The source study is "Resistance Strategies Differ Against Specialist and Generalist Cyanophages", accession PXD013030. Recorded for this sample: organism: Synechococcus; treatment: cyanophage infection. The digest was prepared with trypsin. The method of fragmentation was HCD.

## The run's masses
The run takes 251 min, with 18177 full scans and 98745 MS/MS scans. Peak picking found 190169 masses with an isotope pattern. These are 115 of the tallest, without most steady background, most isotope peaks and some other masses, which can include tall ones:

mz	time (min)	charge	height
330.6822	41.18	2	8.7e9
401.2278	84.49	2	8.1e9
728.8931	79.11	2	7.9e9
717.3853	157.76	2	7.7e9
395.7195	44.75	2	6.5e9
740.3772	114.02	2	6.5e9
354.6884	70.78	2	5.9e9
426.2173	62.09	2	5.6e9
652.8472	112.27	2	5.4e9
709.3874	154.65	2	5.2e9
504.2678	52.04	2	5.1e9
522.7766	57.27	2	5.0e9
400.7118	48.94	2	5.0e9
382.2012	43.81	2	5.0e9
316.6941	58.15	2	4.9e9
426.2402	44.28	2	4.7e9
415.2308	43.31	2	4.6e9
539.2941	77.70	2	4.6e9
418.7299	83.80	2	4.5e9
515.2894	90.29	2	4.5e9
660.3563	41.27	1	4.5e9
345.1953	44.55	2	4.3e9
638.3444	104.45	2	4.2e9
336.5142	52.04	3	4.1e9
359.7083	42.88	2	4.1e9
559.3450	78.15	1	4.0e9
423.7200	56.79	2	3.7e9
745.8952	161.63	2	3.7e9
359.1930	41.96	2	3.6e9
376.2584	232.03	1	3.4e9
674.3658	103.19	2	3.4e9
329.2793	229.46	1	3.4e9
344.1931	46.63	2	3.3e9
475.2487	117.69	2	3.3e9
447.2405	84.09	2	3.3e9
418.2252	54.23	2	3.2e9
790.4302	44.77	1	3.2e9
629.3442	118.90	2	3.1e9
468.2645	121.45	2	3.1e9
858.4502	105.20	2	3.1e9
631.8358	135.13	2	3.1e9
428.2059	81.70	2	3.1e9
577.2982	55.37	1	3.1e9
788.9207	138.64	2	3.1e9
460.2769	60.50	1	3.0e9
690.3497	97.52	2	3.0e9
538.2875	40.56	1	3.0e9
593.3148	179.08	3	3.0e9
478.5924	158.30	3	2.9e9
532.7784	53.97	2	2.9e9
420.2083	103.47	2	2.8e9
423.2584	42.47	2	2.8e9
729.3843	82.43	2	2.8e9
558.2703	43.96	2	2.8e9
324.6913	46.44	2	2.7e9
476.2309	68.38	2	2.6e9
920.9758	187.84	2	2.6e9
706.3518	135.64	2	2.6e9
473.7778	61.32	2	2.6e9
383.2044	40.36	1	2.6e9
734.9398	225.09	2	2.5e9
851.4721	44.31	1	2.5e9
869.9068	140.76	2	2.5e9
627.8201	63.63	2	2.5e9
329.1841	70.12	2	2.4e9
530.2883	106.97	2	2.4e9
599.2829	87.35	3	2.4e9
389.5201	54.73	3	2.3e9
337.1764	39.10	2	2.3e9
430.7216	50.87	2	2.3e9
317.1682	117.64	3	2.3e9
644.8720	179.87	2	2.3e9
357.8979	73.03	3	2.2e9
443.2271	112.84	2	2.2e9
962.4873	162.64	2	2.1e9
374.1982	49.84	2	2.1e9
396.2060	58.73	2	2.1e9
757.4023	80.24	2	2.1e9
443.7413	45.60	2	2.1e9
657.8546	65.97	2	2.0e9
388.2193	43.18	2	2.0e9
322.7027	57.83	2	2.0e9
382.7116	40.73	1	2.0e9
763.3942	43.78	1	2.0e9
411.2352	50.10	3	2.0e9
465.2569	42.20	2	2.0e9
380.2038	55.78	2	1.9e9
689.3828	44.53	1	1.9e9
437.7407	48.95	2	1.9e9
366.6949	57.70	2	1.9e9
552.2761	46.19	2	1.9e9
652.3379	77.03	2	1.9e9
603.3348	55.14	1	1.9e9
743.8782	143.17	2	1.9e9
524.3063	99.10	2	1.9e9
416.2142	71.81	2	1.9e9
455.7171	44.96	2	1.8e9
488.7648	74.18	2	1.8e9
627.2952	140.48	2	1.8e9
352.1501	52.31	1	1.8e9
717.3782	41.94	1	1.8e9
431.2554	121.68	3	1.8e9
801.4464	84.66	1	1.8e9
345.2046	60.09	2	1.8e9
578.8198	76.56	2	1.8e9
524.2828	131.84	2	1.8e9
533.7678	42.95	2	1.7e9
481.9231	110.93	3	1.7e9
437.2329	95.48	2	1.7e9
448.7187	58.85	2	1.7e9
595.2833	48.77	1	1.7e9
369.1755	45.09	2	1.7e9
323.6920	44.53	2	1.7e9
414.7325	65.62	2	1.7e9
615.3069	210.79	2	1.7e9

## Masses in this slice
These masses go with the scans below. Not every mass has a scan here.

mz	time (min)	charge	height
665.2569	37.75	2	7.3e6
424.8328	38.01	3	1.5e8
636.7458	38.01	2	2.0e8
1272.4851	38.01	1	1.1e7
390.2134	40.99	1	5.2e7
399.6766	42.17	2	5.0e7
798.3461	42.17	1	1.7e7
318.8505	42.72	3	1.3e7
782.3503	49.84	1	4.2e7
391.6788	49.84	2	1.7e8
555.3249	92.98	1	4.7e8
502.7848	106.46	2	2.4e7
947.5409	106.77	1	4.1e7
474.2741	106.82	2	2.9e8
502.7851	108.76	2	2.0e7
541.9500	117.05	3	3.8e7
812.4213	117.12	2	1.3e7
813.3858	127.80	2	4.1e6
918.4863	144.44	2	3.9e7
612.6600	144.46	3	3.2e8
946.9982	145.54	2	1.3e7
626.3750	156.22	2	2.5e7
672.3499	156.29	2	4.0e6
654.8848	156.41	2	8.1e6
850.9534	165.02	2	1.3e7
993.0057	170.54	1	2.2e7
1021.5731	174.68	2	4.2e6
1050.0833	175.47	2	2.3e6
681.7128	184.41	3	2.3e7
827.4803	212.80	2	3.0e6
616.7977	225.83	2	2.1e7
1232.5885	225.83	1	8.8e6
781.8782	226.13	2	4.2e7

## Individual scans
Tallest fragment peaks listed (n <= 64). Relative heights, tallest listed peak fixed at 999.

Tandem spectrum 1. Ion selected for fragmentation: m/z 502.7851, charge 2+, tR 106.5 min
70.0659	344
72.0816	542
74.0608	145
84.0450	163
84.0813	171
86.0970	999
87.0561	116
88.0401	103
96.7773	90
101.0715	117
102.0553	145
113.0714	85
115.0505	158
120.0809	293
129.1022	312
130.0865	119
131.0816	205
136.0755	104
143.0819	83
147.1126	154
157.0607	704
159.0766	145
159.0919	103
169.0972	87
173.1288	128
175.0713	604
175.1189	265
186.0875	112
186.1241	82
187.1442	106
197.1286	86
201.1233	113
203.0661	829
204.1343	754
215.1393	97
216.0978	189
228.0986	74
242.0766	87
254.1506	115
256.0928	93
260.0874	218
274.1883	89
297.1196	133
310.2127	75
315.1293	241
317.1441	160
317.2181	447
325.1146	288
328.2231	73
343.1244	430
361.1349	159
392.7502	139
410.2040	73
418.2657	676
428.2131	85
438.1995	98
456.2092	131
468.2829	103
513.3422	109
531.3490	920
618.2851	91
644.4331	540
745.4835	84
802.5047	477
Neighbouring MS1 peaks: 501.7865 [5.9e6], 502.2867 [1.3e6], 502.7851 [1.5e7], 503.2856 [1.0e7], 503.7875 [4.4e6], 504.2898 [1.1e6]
Identified fragments: none made
Peptide call: unidentified

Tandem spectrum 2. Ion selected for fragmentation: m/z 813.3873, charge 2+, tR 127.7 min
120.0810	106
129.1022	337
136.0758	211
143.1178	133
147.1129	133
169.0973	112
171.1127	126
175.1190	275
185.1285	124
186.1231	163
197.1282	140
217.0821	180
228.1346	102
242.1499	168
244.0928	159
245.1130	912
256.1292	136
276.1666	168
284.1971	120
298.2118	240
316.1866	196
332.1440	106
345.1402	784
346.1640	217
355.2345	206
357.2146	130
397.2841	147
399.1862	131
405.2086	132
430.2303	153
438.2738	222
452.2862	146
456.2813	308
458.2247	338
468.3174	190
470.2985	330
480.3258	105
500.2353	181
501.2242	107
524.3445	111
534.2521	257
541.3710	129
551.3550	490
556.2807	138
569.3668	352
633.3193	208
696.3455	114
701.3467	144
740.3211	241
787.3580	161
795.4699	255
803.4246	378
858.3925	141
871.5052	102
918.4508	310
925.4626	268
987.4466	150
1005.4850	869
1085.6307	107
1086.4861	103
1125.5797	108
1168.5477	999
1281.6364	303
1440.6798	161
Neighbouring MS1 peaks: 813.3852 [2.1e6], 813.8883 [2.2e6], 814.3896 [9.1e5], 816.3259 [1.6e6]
Identified fragments:
136.0758,imm(Y)
175.1190,y1
217.0821,b2
276.1666,y2
345.1402,b3
405.2086,y3
430.2303,a4
458.2247,b4
534.2521,y4
633.3193,y5
696.3455,y12-H2O^2
803.4246,y7
918.4508,y8
1005.4850,y9
1168.5477,y10
1281.6364,y11
Peptide call: TDQLYSDGLVEETR [0.99]

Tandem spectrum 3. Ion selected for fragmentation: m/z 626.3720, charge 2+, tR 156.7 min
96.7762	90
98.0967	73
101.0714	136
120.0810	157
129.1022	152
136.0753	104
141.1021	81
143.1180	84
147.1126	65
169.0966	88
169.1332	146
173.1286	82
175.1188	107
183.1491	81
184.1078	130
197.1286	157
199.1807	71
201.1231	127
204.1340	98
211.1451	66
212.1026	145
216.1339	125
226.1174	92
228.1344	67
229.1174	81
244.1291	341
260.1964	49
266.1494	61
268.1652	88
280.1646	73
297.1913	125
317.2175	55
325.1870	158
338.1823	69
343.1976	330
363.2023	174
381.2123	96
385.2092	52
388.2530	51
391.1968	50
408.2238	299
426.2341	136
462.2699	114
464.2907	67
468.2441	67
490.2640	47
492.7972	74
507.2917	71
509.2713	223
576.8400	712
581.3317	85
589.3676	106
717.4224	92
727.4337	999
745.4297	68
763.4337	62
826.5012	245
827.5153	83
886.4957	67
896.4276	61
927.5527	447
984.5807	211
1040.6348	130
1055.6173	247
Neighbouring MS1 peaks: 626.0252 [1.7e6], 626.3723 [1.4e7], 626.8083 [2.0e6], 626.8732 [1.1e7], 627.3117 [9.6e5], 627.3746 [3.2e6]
Identified fragments:
101.0714,imm(Q)
169.1332,a2
175.1188,y1
197.1286,b2
226.1174,int PAG
268.1652,b3
297.1913,a4
325.1870,b4
426.2341,int PLQS
464.2907,y8^2
492.7972,y9^2
576.8400,y11^2
589.3676,y5
717.4224,y6
927.5527,y8
984.5807,y9
1055.6173,y10
Peptide call: VPAGPLQSLTLR [0.99]

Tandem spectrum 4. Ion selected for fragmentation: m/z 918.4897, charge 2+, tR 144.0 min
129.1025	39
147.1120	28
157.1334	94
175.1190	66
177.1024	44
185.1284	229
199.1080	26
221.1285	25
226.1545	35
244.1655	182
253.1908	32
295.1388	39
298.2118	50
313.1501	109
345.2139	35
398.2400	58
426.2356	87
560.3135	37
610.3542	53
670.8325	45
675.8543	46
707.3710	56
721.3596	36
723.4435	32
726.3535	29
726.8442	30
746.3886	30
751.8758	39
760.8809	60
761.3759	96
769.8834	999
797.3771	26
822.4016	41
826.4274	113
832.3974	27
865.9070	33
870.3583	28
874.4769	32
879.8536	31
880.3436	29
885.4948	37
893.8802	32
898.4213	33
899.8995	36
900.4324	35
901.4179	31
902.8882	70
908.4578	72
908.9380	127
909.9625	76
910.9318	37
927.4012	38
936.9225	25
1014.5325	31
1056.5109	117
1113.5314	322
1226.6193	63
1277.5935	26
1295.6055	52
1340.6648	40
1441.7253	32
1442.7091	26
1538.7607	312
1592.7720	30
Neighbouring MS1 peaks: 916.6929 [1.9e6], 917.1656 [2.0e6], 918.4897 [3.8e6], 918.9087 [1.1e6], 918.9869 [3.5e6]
Identified fragments:
129.1025,y1-H2O
147.1120,y1
157.1334,a2
185.1284,b2
199.1080,int PT
226.1545,y2-H2O
244.1655,y2
295.1388,int PTN-H2O
298.2118,b3
313.1501,int PTN
345.2139,y3
426.2356,int IPTN
610.3542,b6
670.8325,y12^2
707.3710,y6
721.3596,y13^2
723.4435,b7
746.3886,b14^2
760.8809,y14-H2O^2
761.3759,y14-NH3^2
769.8834,y14^2
822.4016,y7
826.4274,y15^2
909.9625,precursor-NH3^2
1056.5109,y9
1113.5314,y10
1226.6193,y11
1340.6648,y12
1441.7253,y13
1538.7607,y14
Peptide call: ALIPTNIGPHDFQSTPK [0.99]

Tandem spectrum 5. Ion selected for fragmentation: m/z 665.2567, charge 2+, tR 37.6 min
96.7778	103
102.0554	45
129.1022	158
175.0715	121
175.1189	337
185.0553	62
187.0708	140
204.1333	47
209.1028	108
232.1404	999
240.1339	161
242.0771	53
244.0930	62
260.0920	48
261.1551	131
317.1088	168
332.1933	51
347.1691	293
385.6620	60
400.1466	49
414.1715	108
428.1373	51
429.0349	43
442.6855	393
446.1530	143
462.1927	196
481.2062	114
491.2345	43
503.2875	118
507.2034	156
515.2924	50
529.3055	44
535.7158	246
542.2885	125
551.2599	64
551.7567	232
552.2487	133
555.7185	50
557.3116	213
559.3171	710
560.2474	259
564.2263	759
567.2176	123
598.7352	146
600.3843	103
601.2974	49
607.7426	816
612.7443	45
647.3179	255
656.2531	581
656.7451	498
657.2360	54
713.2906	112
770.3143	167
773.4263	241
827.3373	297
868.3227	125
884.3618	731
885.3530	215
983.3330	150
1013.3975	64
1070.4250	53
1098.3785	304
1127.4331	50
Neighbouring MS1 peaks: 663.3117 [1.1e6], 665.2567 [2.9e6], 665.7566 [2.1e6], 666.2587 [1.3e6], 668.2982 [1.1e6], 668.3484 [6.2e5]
Identified fragments:
102.0554,imm(E)
175.0715,a2
175.1189,y1
185.0553,b2-H2O
187.0708,int GE
232.1404,y2
242.0771,b3-H2O
244.0930,int GGE
260.0920,b3
317.1088,b4
347.1691,y3
385.6620,y7^2
414.1715,y8^2
428.1373,b5-H2O
442.6855,y9^2
446.1530,b5
462.1927,y4
507.2034,y10^2
535.7158,y11^2
555.7185,y12-NH3^2
564.2263,y12^2
598.7352,y13-H2O^2
607.7426,y13^2
656.2531,precursor-H2O^2
656.7451,precursor-NH3^2
713.2906,y6
770.3143,y7
827.3373,y8
868.3227,b10
884.3618,y9
983.3330,b11
1013.3975,y10
1070.4250,y11
1098.3785,b12
1127.4331,y12
Peptide call: DSGGEGGGGH(+57.02)DDGR [0.70]; else something unlisted [0.30]

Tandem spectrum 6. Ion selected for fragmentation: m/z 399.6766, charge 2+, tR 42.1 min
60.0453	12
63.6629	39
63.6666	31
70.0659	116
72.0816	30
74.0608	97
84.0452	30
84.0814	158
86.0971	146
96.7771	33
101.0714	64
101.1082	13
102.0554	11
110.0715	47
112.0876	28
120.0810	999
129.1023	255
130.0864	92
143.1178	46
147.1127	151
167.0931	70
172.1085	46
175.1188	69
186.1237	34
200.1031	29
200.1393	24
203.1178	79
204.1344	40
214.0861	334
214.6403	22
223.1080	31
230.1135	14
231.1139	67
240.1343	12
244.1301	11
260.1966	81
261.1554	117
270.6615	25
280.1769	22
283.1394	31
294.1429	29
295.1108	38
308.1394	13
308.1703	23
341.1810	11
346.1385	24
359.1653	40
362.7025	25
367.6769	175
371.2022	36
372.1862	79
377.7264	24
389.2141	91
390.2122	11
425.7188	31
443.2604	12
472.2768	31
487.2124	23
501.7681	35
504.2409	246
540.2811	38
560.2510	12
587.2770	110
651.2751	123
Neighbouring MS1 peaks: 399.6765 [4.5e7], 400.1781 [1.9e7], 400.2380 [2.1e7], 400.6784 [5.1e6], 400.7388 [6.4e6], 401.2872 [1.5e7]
Identified fragments:
84.0452,imm(Q-NH3)
84.0814,imm(K-NH3)
101.0714,imm(Q)
101.1082,imm(K)
120.0810,imm(F)
129.1023,y1-H2O
130.0864,y1-NH3
147.1127,y1
186.1237,y2-H2O
204.1344,y2
231.1139,b2-CH4SO
244.1301,y3-NH3
261.1554,y3
295.1108,b2
346.1385,b3-CH4SO
367.6769,precursor-CH4SO^2
371.2022,y4-H2O
372.1862,y4-NH3
389.2141,y4
487.2124,y5-NH3
504.2409,y5
587.2770,y6-CH4SO
651.2751,y6
Peptide call: FM(+15.99)DQGGK [0.99]

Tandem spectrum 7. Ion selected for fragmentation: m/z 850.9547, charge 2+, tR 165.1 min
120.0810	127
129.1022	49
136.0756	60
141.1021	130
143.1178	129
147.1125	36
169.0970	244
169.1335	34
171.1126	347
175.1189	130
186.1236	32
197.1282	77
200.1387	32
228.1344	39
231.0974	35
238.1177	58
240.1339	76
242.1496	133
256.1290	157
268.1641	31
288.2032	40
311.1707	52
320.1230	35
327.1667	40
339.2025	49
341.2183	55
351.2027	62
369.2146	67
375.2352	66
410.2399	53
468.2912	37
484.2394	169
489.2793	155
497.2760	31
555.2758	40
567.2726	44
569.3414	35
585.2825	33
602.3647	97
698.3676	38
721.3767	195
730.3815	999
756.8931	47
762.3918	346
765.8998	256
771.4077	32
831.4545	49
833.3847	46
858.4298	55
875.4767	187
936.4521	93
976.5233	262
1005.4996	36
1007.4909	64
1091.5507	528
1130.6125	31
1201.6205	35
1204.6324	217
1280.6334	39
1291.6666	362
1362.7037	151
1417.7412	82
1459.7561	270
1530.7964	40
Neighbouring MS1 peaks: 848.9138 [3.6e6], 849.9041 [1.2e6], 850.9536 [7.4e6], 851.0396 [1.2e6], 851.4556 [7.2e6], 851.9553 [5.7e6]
Identified fragments:
141.1021,int AP-CO
143.1178,a2
169.0970,int AP
171.1126,b2
175.1189,y1
200.1387,int IN-CO
228.1344,int IN
238.1177,int PAS-H2O
240.1339,int AAP
242.1496,b3
256.1290,int PAS
288.2032,y2
311.1707,int AAPA
327.1667,int APAS
339.2025,b4
369.2146,int PASL
375.2352,y3
410.2399,b5
484.2394,int PASLD
489.2793,y4
497.2760,b6
602.3647,y5
721.3767,y13-H2O^2
730.3815,y13^2
756.8931,y14-H2O^2
762.3918,y6
765.8998,y14^2
875.4767,y7
976.5233,y8
1091.5507,y9
1204.6324,y10
1291.6666,y11
1362.7037,y12
1459.7561,y13
1530.7964,y14
Peptide call: VAAPASLDTLC(+57.02)INSIR [0.99]

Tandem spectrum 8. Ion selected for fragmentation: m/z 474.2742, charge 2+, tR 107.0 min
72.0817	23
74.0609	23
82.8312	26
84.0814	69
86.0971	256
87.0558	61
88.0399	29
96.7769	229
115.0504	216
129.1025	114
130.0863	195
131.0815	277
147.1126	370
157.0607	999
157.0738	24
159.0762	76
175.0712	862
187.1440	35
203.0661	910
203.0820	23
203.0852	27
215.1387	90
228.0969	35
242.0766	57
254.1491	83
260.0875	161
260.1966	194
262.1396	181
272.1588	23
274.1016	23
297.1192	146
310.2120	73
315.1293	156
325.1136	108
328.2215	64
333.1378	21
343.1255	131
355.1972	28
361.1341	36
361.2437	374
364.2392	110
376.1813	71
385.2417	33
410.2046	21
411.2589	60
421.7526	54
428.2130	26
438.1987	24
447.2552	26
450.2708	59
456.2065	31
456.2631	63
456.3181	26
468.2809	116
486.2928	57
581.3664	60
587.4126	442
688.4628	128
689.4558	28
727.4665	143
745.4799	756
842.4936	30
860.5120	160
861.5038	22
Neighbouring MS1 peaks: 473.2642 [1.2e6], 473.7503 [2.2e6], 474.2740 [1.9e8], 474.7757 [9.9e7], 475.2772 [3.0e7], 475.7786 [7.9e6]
Identified fragments:
74.0609,imm(T)
84.0814,imm(K-NH3)
86.0971,imm(L/I)
88.0399,imm(D)
129.1025,y1-H2O
130.0863,y1-NH3
131.0815,int GT-CO
147.1126,y1
159.0762,int GT
175.0712,a2
187.1440,int TI-CO
203.0661,b2
215.1387,int TI
242.0766,b3-H2O
254.1491,int GTI-H2O
260.0875,b3
260.1966,y2
272.1588,int GTI
274.1016,int DGT
310.2120,int TIL-H2O
328.2215,int TIL
333.1378,a4
343.1255,b4-H2O
361.1341,b4
361.2437,y3
364.2392,y7-H2O^2
385.2417,int GTIL
421.7526,y8-H2O^2
456.2065,b5-H2O
456.3181,y4-H2O
587.4126,y5
688.4628,y6
727.4665,y7-H2O
745.4799,y7
842.4936,y8-H2O
860.5120,y8
Peptide call: SDGTILTIK [0.99]

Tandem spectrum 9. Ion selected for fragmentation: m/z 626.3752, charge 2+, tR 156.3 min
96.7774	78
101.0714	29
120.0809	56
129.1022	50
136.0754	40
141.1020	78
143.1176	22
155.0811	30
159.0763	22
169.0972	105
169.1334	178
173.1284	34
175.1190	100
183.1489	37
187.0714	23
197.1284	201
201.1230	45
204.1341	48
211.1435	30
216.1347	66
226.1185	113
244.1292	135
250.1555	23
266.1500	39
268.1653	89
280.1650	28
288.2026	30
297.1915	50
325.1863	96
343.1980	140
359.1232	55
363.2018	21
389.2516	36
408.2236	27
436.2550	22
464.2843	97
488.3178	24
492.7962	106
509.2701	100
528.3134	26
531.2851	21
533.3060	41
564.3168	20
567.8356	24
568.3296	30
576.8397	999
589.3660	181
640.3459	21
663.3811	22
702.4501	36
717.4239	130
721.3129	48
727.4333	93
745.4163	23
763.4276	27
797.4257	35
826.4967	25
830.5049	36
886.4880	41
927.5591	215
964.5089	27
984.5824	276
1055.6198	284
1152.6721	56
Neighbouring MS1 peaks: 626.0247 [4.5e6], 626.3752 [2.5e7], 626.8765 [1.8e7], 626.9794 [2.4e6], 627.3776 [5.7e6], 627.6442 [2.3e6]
Same precursor as scan 3 and at about the same time. Shared peaks include that scan's y5, y6, y8, y8^2, y9, y9^2, y10 and y11^2.
Identified fragments:
101.0714,imm(Q)
141.1020,int PA-CO
155.0811,int GP
169.0972,int PA
169.1334,a2
173.1284,int SL-CO
175.1190,y1
183.1489,int PL-CO
197.1284,b2
201.1230,int SL
211.1435,int PL
226.1185,int PAG
250.1555,b3-H2O
268.1653,b3
288.2026,y2
297.1915,a4
325.1863,b4
389.2516,y3
436.2550,int PAGPL
464.2843,y8^2
492.7962,y9^2
528.3134,y10^2
564.3168,int PAGPLQ
567.8356,y11-H2O^2
568.3296,y11-NH3^2
576.8397,y11^2
589.3660,y5
663.3811,b7
717.4239,y6
830.5049,y7
927.5591,y8
984.5824,y9
1055.6198,y10
1152.6721,y11
Peptide call: VPAGPLQSLTLR [0.99]

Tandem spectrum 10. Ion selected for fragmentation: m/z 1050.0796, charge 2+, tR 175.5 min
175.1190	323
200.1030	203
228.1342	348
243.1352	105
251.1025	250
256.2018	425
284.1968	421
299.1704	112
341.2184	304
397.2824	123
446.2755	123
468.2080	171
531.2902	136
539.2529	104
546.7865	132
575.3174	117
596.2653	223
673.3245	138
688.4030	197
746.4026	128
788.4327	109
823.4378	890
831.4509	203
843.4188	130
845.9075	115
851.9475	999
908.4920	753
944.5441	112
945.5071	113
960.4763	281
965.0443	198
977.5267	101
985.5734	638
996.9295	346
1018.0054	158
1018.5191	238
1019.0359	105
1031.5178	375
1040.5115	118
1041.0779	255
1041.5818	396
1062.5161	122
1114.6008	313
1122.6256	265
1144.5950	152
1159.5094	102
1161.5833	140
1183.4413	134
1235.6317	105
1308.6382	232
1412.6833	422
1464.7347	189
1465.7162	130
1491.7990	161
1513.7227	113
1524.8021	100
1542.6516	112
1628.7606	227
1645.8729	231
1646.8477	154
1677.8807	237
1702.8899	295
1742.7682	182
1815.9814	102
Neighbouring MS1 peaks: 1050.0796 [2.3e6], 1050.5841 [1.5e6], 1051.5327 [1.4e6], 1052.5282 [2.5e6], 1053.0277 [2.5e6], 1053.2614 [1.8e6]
Identified fragments:
175.1190,y1
243.1352,int LE
256.2018,a2
284.1968,b2
397.2824,b3
446.2755,y4
575.3174,y5
688.4030,y6
746.4026,y14^2
823.4378,y16^2
851.9475,y17^2
908.4920,y18^2
965.0443,y19^2
985.5734,y9
1041.0779,precursor-H2O^2
1041.5818,precursor-NH3^2
1114.6008,b11
1122.6256,y10
1491.7990,y14
1645.8729,y16
1702.8899,y17
1815.9814,y18
Peptide call: (+57.02)-LLLGPGPSNAHPTVLEALSR [0.85]; else something unlisted [0.15]

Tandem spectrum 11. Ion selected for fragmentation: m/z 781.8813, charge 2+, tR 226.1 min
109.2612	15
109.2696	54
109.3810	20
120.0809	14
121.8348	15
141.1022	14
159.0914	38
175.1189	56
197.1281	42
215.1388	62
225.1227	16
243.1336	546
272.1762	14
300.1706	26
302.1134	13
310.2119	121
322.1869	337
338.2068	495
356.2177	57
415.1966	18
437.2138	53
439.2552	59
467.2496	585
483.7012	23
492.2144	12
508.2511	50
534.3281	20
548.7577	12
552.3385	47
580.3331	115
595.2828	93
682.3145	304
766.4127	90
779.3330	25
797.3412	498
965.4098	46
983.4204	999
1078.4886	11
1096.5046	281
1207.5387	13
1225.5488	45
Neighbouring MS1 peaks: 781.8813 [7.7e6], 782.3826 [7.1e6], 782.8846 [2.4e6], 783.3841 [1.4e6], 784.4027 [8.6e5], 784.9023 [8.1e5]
Identified fragments:
120.0809,imm(F)
159.0914,imm(W)
175.1189,y1
197.1281,a2
215.1388,int LE-CO
225.1227,b2
243.1336,int LE
272.1762,int IW-CO
300.1706,int IW
302.1134,int WD
310.2119,a3
322.1869,y2
338.2068,b3
356.2177,int LLE
415.1966,int IWD
437.2138,y3
439.2552,a4
467.2496,b4
483.7012,y8-NH3^2
492.2144,y8^2
508.2511,y4
548.7577,y9^2
552.3385,a5
580.3331,b5
595.2828,y5
682.3145,y6
766.4127,b6
779.3330,y7-H2O
797.3412,y7
965.4098,y8-H2O
983.4204,y8
1078.4886,y9-H2O
1096.5046,y9
1207.5387,y10-H2O
1225.5488,y10
Peptide call: (-17.03)-QLLEIWDSSADFR [0.99]

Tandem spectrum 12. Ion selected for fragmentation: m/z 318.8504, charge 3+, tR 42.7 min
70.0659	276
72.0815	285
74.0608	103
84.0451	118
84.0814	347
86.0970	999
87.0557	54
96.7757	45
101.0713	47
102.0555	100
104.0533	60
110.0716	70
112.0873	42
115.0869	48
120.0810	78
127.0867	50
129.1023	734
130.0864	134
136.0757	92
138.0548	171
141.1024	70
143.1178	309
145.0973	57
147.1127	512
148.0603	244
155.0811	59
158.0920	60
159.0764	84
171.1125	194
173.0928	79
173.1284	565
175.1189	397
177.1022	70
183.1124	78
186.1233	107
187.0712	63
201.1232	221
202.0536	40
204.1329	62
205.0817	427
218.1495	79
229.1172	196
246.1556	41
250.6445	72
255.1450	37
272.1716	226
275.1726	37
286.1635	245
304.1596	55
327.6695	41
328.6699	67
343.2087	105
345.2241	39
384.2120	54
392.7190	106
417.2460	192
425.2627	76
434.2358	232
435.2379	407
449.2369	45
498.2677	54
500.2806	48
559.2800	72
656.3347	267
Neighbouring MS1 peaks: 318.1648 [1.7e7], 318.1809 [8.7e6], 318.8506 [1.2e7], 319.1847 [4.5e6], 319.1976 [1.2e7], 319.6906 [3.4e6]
Identified fragments:
70.0659,imm(P)
72.0815,imm(V)
84.0451,imm(E-H2O)
84.0814,imm(K-NH3)
102.0555,imm(E)
112.0873,imm(R-NH3)
141.1024,b3-H2O^2
143.1178,a2
158.0920,y1-NH3
171.1125,b2
175.1189,y1
255.1450,y2-NH3
272.1716,y2
328.6699,y6^2
343.2087,y3
392.7190,y7^2
559.2800,y5
656.3347,y6
Peptide call: AVKPSEAPR [0.99]

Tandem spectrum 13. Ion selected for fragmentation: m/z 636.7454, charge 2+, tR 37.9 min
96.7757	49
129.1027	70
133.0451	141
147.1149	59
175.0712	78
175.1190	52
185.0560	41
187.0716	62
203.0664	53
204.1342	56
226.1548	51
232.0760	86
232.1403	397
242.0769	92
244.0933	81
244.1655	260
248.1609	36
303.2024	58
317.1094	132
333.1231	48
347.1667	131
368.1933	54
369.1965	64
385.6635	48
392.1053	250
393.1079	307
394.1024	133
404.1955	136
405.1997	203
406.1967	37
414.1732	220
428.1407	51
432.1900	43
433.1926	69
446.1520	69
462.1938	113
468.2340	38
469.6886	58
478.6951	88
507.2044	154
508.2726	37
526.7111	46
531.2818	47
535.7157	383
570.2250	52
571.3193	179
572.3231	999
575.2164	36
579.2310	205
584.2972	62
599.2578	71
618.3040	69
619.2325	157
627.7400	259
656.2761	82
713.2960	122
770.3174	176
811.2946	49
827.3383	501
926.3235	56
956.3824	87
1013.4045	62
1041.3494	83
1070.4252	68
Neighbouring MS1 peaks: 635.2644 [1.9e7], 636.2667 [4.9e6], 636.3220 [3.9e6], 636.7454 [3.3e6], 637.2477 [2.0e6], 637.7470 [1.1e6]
Identified fragments:
175.0712,a2
175.1190,y1
185.0560,b2-H2O
187.0716,int GE
203.0664,b2
232.1403,y2
242.0769,b3-H2O
244.0933,int GGE
317.1094,b4
347.1667,y3
385.6635,y8^2
414.1732,y9^2
428.1407,b5-H2O
446.1520,b5
462.1938,y4
469.6886,y10-H2O^2
478.6951,y10^2
507.2044,y11^2
526.7111,y12-H2O^2
535.7157,y12^2
570.2250,y13-H2O^2
579.2310,y13^2
599.2578,y5
627.7400,precursor-H2O^2
656.2761,y6
713.2960,y7
770.3174,y8
811.2946,b10
827.3383,y9
926.3235,b11
956.3824,y10
1013.4045,y11
1041.3494,b12
1070.4252,y12
Peptide call: DSGGEGGGGHDDGR [0.99]

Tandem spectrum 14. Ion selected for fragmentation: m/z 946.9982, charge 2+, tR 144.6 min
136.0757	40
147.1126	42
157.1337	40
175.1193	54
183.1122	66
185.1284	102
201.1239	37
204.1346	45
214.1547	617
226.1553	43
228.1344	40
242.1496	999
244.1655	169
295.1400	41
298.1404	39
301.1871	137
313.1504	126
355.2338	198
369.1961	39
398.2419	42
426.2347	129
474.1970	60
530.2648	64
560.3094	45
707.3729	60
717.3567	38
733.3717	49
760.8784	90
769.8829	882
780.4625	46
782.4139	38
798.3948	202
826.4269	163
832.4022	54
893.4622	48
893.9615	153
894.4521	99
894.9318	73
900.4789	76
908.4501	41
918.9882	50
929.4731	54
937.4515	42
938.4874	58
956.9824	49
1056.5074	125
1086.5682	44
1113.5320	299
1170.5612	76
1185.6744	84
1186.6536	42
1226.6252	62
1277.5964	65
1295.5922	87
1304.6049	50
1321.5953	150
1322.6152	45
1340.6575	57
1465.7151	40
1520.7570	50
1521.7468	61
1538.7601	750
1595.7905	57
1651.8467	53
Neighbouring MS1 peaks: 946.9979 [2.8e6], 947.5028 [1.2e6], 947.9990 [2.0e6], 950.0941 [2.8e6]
Relative to scan 4, the neutral mass is about 57.02 Da heavier. The peaks in common include scan 4's y6, y9, y10, y11, y12, y14, y14^2 and y15^2. Shifted by that mass: scan 4's b2 to 242.1496, b3 to 355.2338, b7 to 780.4625.
Identified fragments:
147.1126,y1
214.1547,a2
226.1553,y2-H2O
228.1344,int NI
242.1496,b2
244.1655,y2
295.1400,int PTN-H2O
313.1504,int PTN
355.2338,b3
426.2347,int IPTN
560.3094,y5
707.3729,y6
760.8784,y14-H2O^2
769.8829,y14^2
780.4625,b7
826.4269,y15^2
938.4874,precursor-NH3^2
1056.5074,y9
1113.5320,y10
1226.6252,y11
1340.6575,y12
1520.7570,y14-H2O
1538.7601,y14
1651.8467,y15
Peptide call: (+57.02)-ALIPTNIGPHDFQSTPK [0.75]; else something unlisted [0.25]

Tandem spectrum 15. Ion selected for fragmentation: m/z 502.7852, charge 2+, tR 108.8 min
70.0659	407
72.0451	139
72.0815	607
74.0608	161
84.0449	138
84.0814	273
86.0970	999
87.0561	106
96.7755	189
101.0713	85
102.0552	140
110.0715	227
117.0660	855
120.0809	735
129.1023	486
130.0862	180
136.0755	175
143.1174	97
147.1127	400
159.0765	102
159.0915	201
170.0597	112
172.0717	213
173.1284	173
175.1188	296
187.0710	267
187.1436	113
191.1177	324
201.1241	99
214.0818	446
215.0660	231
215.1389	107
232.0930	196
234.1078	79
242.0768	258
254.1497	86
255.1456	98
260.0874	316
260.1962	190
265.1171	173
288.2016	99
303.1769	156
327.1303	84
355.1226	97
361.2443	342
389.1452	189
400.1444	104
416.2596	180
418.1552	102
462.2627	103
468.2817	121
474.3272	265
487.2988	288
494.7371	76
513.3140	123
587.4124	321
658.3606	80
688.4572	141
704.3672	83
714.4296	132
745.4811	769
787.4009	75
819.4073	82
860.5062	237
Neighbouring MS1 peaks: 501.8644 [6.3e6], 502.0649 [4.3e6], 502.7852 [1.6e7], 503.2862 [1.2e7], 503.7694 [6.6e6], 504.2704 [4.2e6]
Against scan 8, the neutral mass is about 57.02 Da heavier. The peaks in common include that scan's y1, y2, y3, y5, y6, y7 and y8. Moved by the same mass: scan 8's b2 to 260.0874, b4 to 418.1552.
Identified fragments:
74.0608,imm(T)
84.0814,imm(K-NH3)
86.0970,imm(L/I)
117.0660,a1
129.1023,y1-H2O
130.0862,y1-NH3
147.1127,y1
232.0930,a2
242.0768,b2-H2O
260.0874,b2
260.1962,y2
361.2443,y3
400.1444,b4-H2O
418.1552,b4
474.3272,y4
587.4124,y5
688.4572,y6
745.4811,y7
860.5062,y8
Peptide call: (+57.02)-SDGTILTIK [0.85]; else something unlisted [0.15]

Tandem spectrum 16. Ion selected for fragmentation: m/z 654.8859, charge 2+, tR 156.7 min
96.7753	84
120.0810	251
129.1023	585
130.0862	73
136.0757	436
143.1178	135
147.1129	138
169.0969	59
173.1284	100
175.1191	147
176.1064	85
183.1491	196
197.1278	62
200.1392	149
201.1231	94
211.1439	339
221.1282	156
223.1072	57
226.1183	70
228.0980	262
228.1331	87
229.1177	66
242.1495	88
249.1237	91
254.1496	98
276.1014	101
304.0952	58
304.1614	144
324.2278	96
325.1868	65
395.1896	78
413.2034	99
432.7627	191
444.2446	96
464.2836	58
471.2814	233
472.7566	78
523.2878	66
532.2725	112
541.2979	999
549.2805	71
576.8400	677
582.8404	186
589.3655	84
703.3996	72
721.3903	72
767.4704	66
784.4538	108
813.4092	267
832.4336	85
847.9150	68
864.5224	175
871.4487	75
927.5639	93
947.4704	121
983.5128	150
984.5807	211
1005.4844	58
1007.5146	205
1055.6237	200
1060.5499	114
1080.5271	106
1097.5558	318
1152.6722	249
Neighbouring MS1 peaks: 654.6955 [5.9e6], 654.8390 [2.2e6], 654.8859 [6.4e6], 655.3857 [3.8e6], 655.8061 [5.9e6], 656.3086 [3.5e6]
Compared with scan 9, the neutral mass is about 57.02 Da heavier. Recurring here: that scan's y1, y5, y8, y8^2, y9, y10, y11 and y11^2. Shifted by that mass: scan 9's b2 to 254.1496, b3 to 325.1868.
Identified fragments:
129.1023,a1
175.1191,y1
226.1183,int PAG
254.1496,b2
325.1868,b3
464.2836,y8^2
576.8400,y11^2
589.3655,y5
927.5639,y8
984.5807,y9
1055.6237,y10
1152.6722,y11
Peptide call: (+57.02)-VPAGPLQSLTLR [0.85]; else something unlisted [0.15]

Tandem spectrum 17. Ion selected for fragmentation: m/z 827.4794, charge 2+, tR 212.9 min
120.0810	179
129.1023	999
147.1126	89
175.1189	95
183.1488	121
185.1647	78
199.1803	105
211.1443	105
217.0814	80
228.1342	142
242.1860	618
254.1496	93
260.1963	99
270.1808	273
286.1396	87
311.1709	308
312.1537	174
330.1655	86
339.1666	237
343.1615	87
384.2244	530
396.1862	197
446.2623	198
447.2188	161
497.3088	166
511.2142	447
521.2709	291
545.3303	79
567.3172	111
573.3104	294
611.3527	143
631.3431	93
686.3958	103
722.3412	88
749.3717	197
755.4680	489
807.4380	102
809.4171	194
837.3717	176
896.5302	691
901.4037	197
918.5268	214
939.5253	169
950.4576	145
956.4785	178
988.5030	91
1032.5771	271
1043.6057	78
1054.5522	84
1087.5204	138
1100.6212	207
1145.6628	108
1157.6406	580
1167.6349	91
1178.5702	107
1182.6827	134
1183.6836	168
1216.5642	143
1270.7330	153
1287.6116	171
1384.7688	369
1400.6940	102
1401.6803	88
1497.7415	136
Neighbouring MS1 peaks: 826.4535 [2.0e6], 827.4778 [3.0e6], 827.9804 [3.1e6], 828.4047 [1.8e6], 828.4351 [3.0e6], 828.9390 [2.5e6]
Identified fragments:
120.0810,imm(F)
129.1023,a1
175.1189,y1
183.1488,int PL-CO
211.1443,int PL
228.1342,int LN
242.1860,a2
270.1808,b2
384.2244,b3
497.3088,b4
573.3104,y5
611.3527,b6
686.3958,y6
896.5302,y8
1043.6057,y9
1100.6212,y10
1157.6406,y11
1270.7330,y12
1384.7688,y13
Peptide call: (+57.02)-VLNLGGFPLIGINNR [0.70]; else something unlisted [0.30]

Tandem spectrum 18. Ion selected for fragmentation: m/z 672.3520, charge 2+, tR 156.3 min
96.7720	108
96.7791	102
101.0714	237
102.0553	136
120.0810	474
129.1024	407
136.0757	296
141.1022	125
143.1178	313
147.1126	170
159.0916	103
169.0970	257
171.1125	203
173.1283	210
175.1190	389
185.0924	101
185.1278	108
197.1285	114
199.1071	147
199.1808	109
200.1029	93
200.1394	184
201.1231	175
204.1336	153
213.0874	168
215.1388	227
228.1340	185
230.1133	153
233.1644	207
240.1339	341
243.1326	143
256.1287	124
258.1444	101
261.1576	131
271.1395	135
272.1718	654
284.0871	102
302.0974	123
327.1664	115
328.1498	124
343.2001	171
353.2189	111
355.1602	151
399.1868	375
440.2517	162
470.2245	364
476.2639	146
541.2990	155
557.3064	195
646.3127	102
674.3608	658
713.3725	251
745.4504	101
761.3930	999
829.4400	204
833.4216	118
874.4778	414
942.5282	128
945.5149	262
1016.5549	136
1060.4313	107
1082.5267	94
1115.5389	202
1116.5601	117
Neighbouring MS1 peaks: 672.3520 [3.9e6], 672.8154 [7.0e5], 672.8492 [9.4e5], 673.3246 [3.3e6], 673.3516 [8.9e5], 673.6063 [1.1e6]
Identified fragments:
120.0810,imm(F)
175.1190,y1
213.0874,b2-H2O
240.1339,int PAA
256.1287,int SPA
327.1664,int SPAA
328.1498,b3
343.2001,int AALS
353.2189,int PAAL
399.1868,b4
440.2517,int PAALS
470.2245,b5
476.2639,y4
557.3064,y11^2
674.3608,y6
761.3930,y7
874.4778,y8
945.5149,y9
1016.5549,y10
Peptide call: (+42.01)-TSPAALSPTPFGR [0.99]

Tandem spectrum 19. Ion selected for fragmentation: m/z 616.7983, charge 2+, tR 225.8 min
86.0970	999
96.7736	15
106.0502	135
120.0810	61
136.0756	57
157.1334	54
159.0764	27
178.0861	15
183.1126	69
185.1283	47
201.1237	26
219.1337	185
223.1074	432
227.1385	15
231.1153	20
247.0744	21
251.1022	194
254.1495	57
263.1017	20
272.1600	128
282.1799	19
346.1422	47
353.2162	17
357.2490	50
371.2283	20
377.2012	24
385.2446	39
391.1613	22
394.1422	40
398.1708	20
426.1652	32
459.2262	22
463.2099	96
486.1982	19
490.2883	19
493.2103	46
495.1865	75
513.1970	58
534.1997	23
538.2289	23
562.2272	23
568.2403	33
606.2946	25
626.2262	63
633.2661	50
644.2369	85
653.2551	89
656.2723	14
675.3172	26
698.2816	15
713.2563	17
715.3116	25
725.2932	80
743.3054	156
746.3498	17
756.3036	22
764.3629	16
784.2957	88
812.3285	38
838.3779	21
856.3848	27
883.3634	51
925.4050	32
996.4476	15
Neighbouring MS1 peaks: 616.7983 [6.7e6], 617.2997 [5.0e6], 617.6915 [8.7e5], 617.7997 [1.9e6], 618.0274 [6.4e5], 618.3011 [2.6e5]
Identified fragments:
86.0970,imm(L/I)
106.0502,y1
120.0810,imm(F)
136.0756,imm(Y)
157.1334,int AI-CO
159.0764,int SA
185.1283,int AI
201.1237,y2-H2O
219.1337,y2
223.1074,a2
231.1153,int MV
247.0744,int DM
251.1022,b2
263.1017,int FD
272.1600,y3-H2O
346.1422,int DMV
371.2283,int VISA
377.2012,y4
385.2446,int ISAI
394.1422,int FDM
398.1708,b3
426.1652,int YFD
459.2262,int DMVI
490.2883,y5
493.2103,int FDMV
495.1865,b4-H2O
513.1970,b4
626.2262,b5-H2O
644.2369,b5
715.3116,a6
725.2932,b6-H2O
743.3054,b6
838.3779,b7-H2O
856.3848,b7
925.4050,b8-H2O
996.4476,b9-H2O
Peptide call: SYFDMVISAIS [0.99]

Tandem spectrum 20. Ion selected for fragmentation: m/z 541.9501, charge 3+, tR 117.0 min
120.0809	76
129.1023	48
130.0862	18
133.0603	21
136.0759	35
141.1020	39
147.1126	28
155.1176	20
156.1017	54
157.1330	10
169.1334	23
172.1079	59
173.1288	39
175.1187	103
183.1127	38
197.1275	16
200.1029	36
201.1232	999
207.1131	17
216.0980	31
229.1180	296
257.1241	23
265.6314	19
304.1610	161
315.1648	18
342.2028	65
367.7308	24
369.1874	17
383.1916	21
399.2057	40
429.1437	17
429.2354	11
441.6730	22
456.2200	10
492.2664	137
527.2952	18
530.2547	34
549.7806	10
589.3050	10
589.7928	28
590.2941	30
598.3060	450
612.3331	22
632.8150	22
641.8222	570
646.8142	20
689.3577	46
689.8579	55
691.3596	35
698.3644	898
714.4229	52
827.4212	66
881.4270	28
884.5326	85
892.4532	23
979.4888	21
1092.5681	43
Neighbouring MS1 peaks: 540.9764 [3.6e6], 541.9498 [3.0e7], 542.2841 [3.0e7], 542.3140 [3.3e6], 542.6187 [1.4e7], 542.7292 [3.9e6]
Identified fragments:
175.1187,y1
201.1232,a2
229.1180,b2
265.6314,y4^2
304.1610,y2
342.2028,b3
369.1874,int PDR
429.2354,b4
456.2200,int SPDR
492.2664,y8^2
530.2547,y4
549.7806,y9^2
589.3050,y10-H2O^2
589.7928,y10-NH3^2
590.2941,y10-NH3^2 isotope
598.3060,y10^2
632.8150,y11-H2O^2
641.8222,y11^2
689.3577,y12-H2O^2
689.8579,y12-H2O^2 isotope
698.3644,y12^2
827.4212,y7
Peptide call: DILSPDRPLSPEER [0.99]

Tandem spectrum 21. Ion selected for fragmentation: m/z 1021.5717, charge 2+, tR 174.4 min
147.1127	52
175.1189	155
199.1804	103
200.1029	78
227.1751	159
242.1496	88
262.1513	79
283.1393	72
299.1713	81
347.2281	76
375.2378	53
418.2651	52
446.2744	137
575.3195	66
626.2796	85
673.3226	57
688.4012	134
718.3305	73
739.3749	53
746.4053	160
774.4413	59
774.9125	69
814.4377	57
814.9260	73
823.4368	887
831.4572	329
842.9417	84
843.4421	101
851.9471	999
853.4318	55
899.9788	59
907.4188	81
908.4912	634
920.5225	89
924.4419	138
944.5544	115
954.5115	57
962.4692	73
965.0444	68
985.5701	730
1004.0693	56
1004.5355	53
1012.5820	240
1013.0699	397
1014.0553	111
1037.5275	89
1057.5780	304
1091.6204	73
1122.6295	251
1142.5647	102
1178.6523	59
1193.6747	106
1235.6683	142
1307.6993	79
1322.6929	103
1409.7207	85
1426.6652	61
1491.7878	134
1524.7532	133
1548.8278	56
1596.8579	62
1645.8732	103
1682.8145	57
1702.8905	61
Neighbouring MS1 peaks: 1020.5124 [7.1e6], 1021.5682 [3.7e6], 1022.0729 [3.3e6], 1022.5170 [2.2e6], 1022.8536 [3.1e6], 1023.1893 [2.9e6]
Compared with scan 10, this peptide measures about 57.02 Da lighter. Shared peaks include that scan's y14, y14^2, y16, y16^2, y17, y17^2, y18^2 and y19^2. Shifted by that mass: that scan's b2 to 227.1751, b11 to 1057.5780.
Identified fragments:
175.1189,y1
199.1804,a2
227.1751,b2
262.1513,y2
375.2378,y3
446.2744,y4
575.3195,y5
688.4012,y6
746.4053,y14^2
774.9125,y15^2
814.4377,y16-H2O^2
814.9260,y16-NH3^2
823.4368,y16^2
842.9417,y17-H2O^2
843.4421,y17-NH3^2
851.9471,y17^2
899.9788,y18-NH3^2
908.4912,y18^2
920.5225,b10
965.0444,y19^2
985.5701,y9
1012.5820,precursor-H2O^2
1013.0699,precursor-NH3^2
1057.5780,b11
1122.6295,y10
1193.6747,y11
1307.6993,y12
1491.7878,y14
1548.8278,y15
1596.8579,b16
1645.8732,y16
1702.8905,y17
Peptide call: LLLGPGPSNAHPTVLEALSR [0.99]

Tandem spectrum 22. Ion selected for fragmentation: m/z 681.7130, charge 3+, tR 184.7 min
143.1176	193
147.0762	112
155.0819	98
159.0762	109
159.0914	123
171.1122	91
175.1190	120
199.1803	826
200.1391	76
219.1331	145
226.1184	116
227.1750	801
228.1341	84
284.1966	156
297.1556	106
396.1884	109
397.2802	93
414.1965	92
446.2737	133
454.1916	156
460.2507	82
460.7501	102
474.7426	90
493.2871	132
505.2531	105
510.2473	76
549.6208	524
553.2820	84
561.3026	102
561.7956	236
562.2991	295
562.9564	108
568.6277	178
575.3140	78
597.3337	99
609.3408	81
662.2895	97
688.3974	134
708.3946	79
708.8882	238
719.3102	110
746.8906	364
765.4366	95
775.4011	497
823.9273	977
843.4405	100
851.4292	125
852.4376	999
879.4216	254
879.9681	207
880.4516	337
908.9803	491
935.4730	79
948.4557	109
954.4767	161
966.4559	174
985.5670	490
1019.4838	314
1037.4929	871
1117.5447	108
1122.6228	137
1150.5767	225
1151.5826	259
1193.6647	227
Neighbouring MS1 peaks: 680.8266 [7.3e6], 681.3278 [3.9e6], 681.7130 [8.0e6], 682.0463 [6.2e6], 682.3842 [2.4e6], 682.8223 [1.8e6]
Against scan 21, this peptide measures about 0.99 Da heavier. Shared peaks include scan 21's b2, y1, y4, y5, y6, y9, y10 and y11. Shifted by that mass, divided by the ion's charge: scan 21's y14^2 to 746.8906, y15^2 to 775.4011, y16^2 to 823.9273, y17^2 to 852.4376, y18^2 to 908.9803.
Identified fragments:
143.1176,int LG-CO
155.0819,int GP
171.1122,int LG
175.1190,y1
199.1803,a2
227.1750,b2
284.1966,int LLG
397.2802,b4
446.2737,y4
454.1916,int PGPSN(+0.98)
493.2871,y9^2
568.6277,y17^3
575.3140,y5
597.3337,y11^2
688.3974,y6
746.8906,y14^2
775.4011,y15^2
823.9273,y16^2
843.4405,y17-H2O^2
852.4376,y17^2
908.9803,y18^2
985.5670,y9
1122.6228,y10
1193.6647,y11
Peptide call: LLLGPGPSN(+0.98)AHPTVLEALSR [0.95]

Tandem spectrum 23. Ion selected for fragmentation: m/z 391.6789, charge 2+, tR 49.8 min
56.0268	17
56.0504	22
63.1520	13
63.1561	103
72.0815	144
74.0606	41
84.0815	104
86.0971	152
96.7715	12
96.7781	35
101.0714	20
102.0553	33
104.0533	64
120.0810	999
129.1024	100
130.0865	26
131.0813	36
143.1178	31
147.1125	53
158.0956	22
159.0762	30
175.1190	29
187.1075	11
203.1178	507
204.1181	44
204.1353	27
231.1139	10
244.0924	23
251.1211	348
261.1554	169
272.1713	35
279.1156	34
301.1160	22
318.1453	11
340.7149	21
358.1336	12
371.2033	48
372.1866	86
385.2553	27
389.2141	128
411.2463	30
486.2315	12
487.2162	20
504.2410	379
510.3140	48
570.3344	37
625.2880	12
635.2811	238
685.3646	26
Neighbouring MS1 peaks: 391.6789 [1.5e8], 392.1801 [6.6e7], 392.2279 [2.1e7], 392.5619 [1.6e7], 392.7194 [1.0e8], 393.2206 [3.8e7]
Against scan 6, the neutral mass is about 16.00 Da lighter. The peaks in common include scan 6's y1, y2, y3, y4 and y5. Moved by the same mass: scan 6's b2 to 279.1156, y6 to 635.2811.
Identified fragments:
84.0815,imm(K-NH3)
101.0714,imm(Q)
104.0533,imm(M)
120.0810,imm(F)
129.1024,y1-H2O
130.0865,y1-NH3
147.1125,y1
187.1075,y2-NH3
204.1353,y2
244.0924,int DQ
251.1211,a2
261.1554,y3
279.1156,b2
301.1160,int DQG
318.1453,y6^2
358.1336,int DQGG
371.2033,y4-H2O
372.1866,y4-NH3
389.2141,y4
486.2315,y5-H2O
487.2162,y5-NH3
504.2410,y5
635.2811,y6
Peptide call: FMDQGGK [0.99]

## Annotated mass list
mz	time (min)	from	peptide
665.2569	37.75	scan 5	DSGGEGGGGH(+57.02)DDGR (uncertain)
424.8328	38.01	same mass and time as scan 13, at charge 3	DSGGEGGGGHDDGR
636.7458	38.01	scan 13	DSGGEGGGGHDDGR
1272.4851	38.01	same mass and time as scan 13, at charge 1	DSGGEGGGGHDDGR
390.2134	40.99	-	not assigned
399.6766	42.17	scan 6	FM(+15.99)DQGGK
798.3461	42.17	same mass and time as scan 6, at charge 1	FM(+15.99)DQGGK
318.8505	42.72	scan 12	AVKPSEAPR
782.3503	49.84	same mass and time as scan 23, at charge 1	FMDQGGK
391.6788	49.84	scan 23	FMDQGGK
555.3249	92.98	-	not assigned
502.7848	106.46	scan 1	not assigned
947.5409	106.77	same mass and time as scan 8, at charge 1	SDGTILTIK
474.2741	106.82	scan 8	SDGTILTIK
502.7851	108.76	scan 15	(+57.02)-SDGTILTIK
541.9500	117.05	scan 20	DILSPDRPLSPEER
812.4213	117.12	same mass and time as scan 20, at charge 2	DILSPDRPLSPEER
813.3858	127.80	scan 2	TDQLYSDGLVEETR
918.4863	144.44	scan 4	ALIPTNIGPHDFQSTPK
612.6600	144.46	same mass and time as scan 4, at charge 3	ALIPTNIGPHDFQSTPK
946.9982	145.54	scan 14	(+57.02)-ALIPTNIGPHDFQSTPK (uncertain)
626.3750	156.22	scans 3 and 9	VPAGPLQSLTLR
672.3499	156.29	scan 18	(+42.01)-TSPAALSPTPFGR
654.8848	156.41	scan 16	(+57.02)-VPAGPLQSLTLR
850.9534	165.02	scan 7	VAAPASLDTLC(+57.02)INSIR
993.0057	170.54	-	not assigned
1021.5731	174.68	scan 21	LLLGPGPSNAHPTVLEALSR
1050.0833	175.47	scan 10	(+57.02)-LLLGPGPSNAHPTVLEALSR
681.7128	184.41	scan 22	LLLGPGPSN(+0.98)AHPTVLEALSR
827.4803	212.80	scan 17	(+57.02)-VLNLGGFPLIGINNR (uncertain)
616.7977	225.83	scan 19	SYFDMVISAIS
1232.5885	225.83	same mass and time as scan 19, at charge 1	SYFDMVISAIS
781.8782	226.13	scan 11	(-17.03)-QLLEIWDSSADFR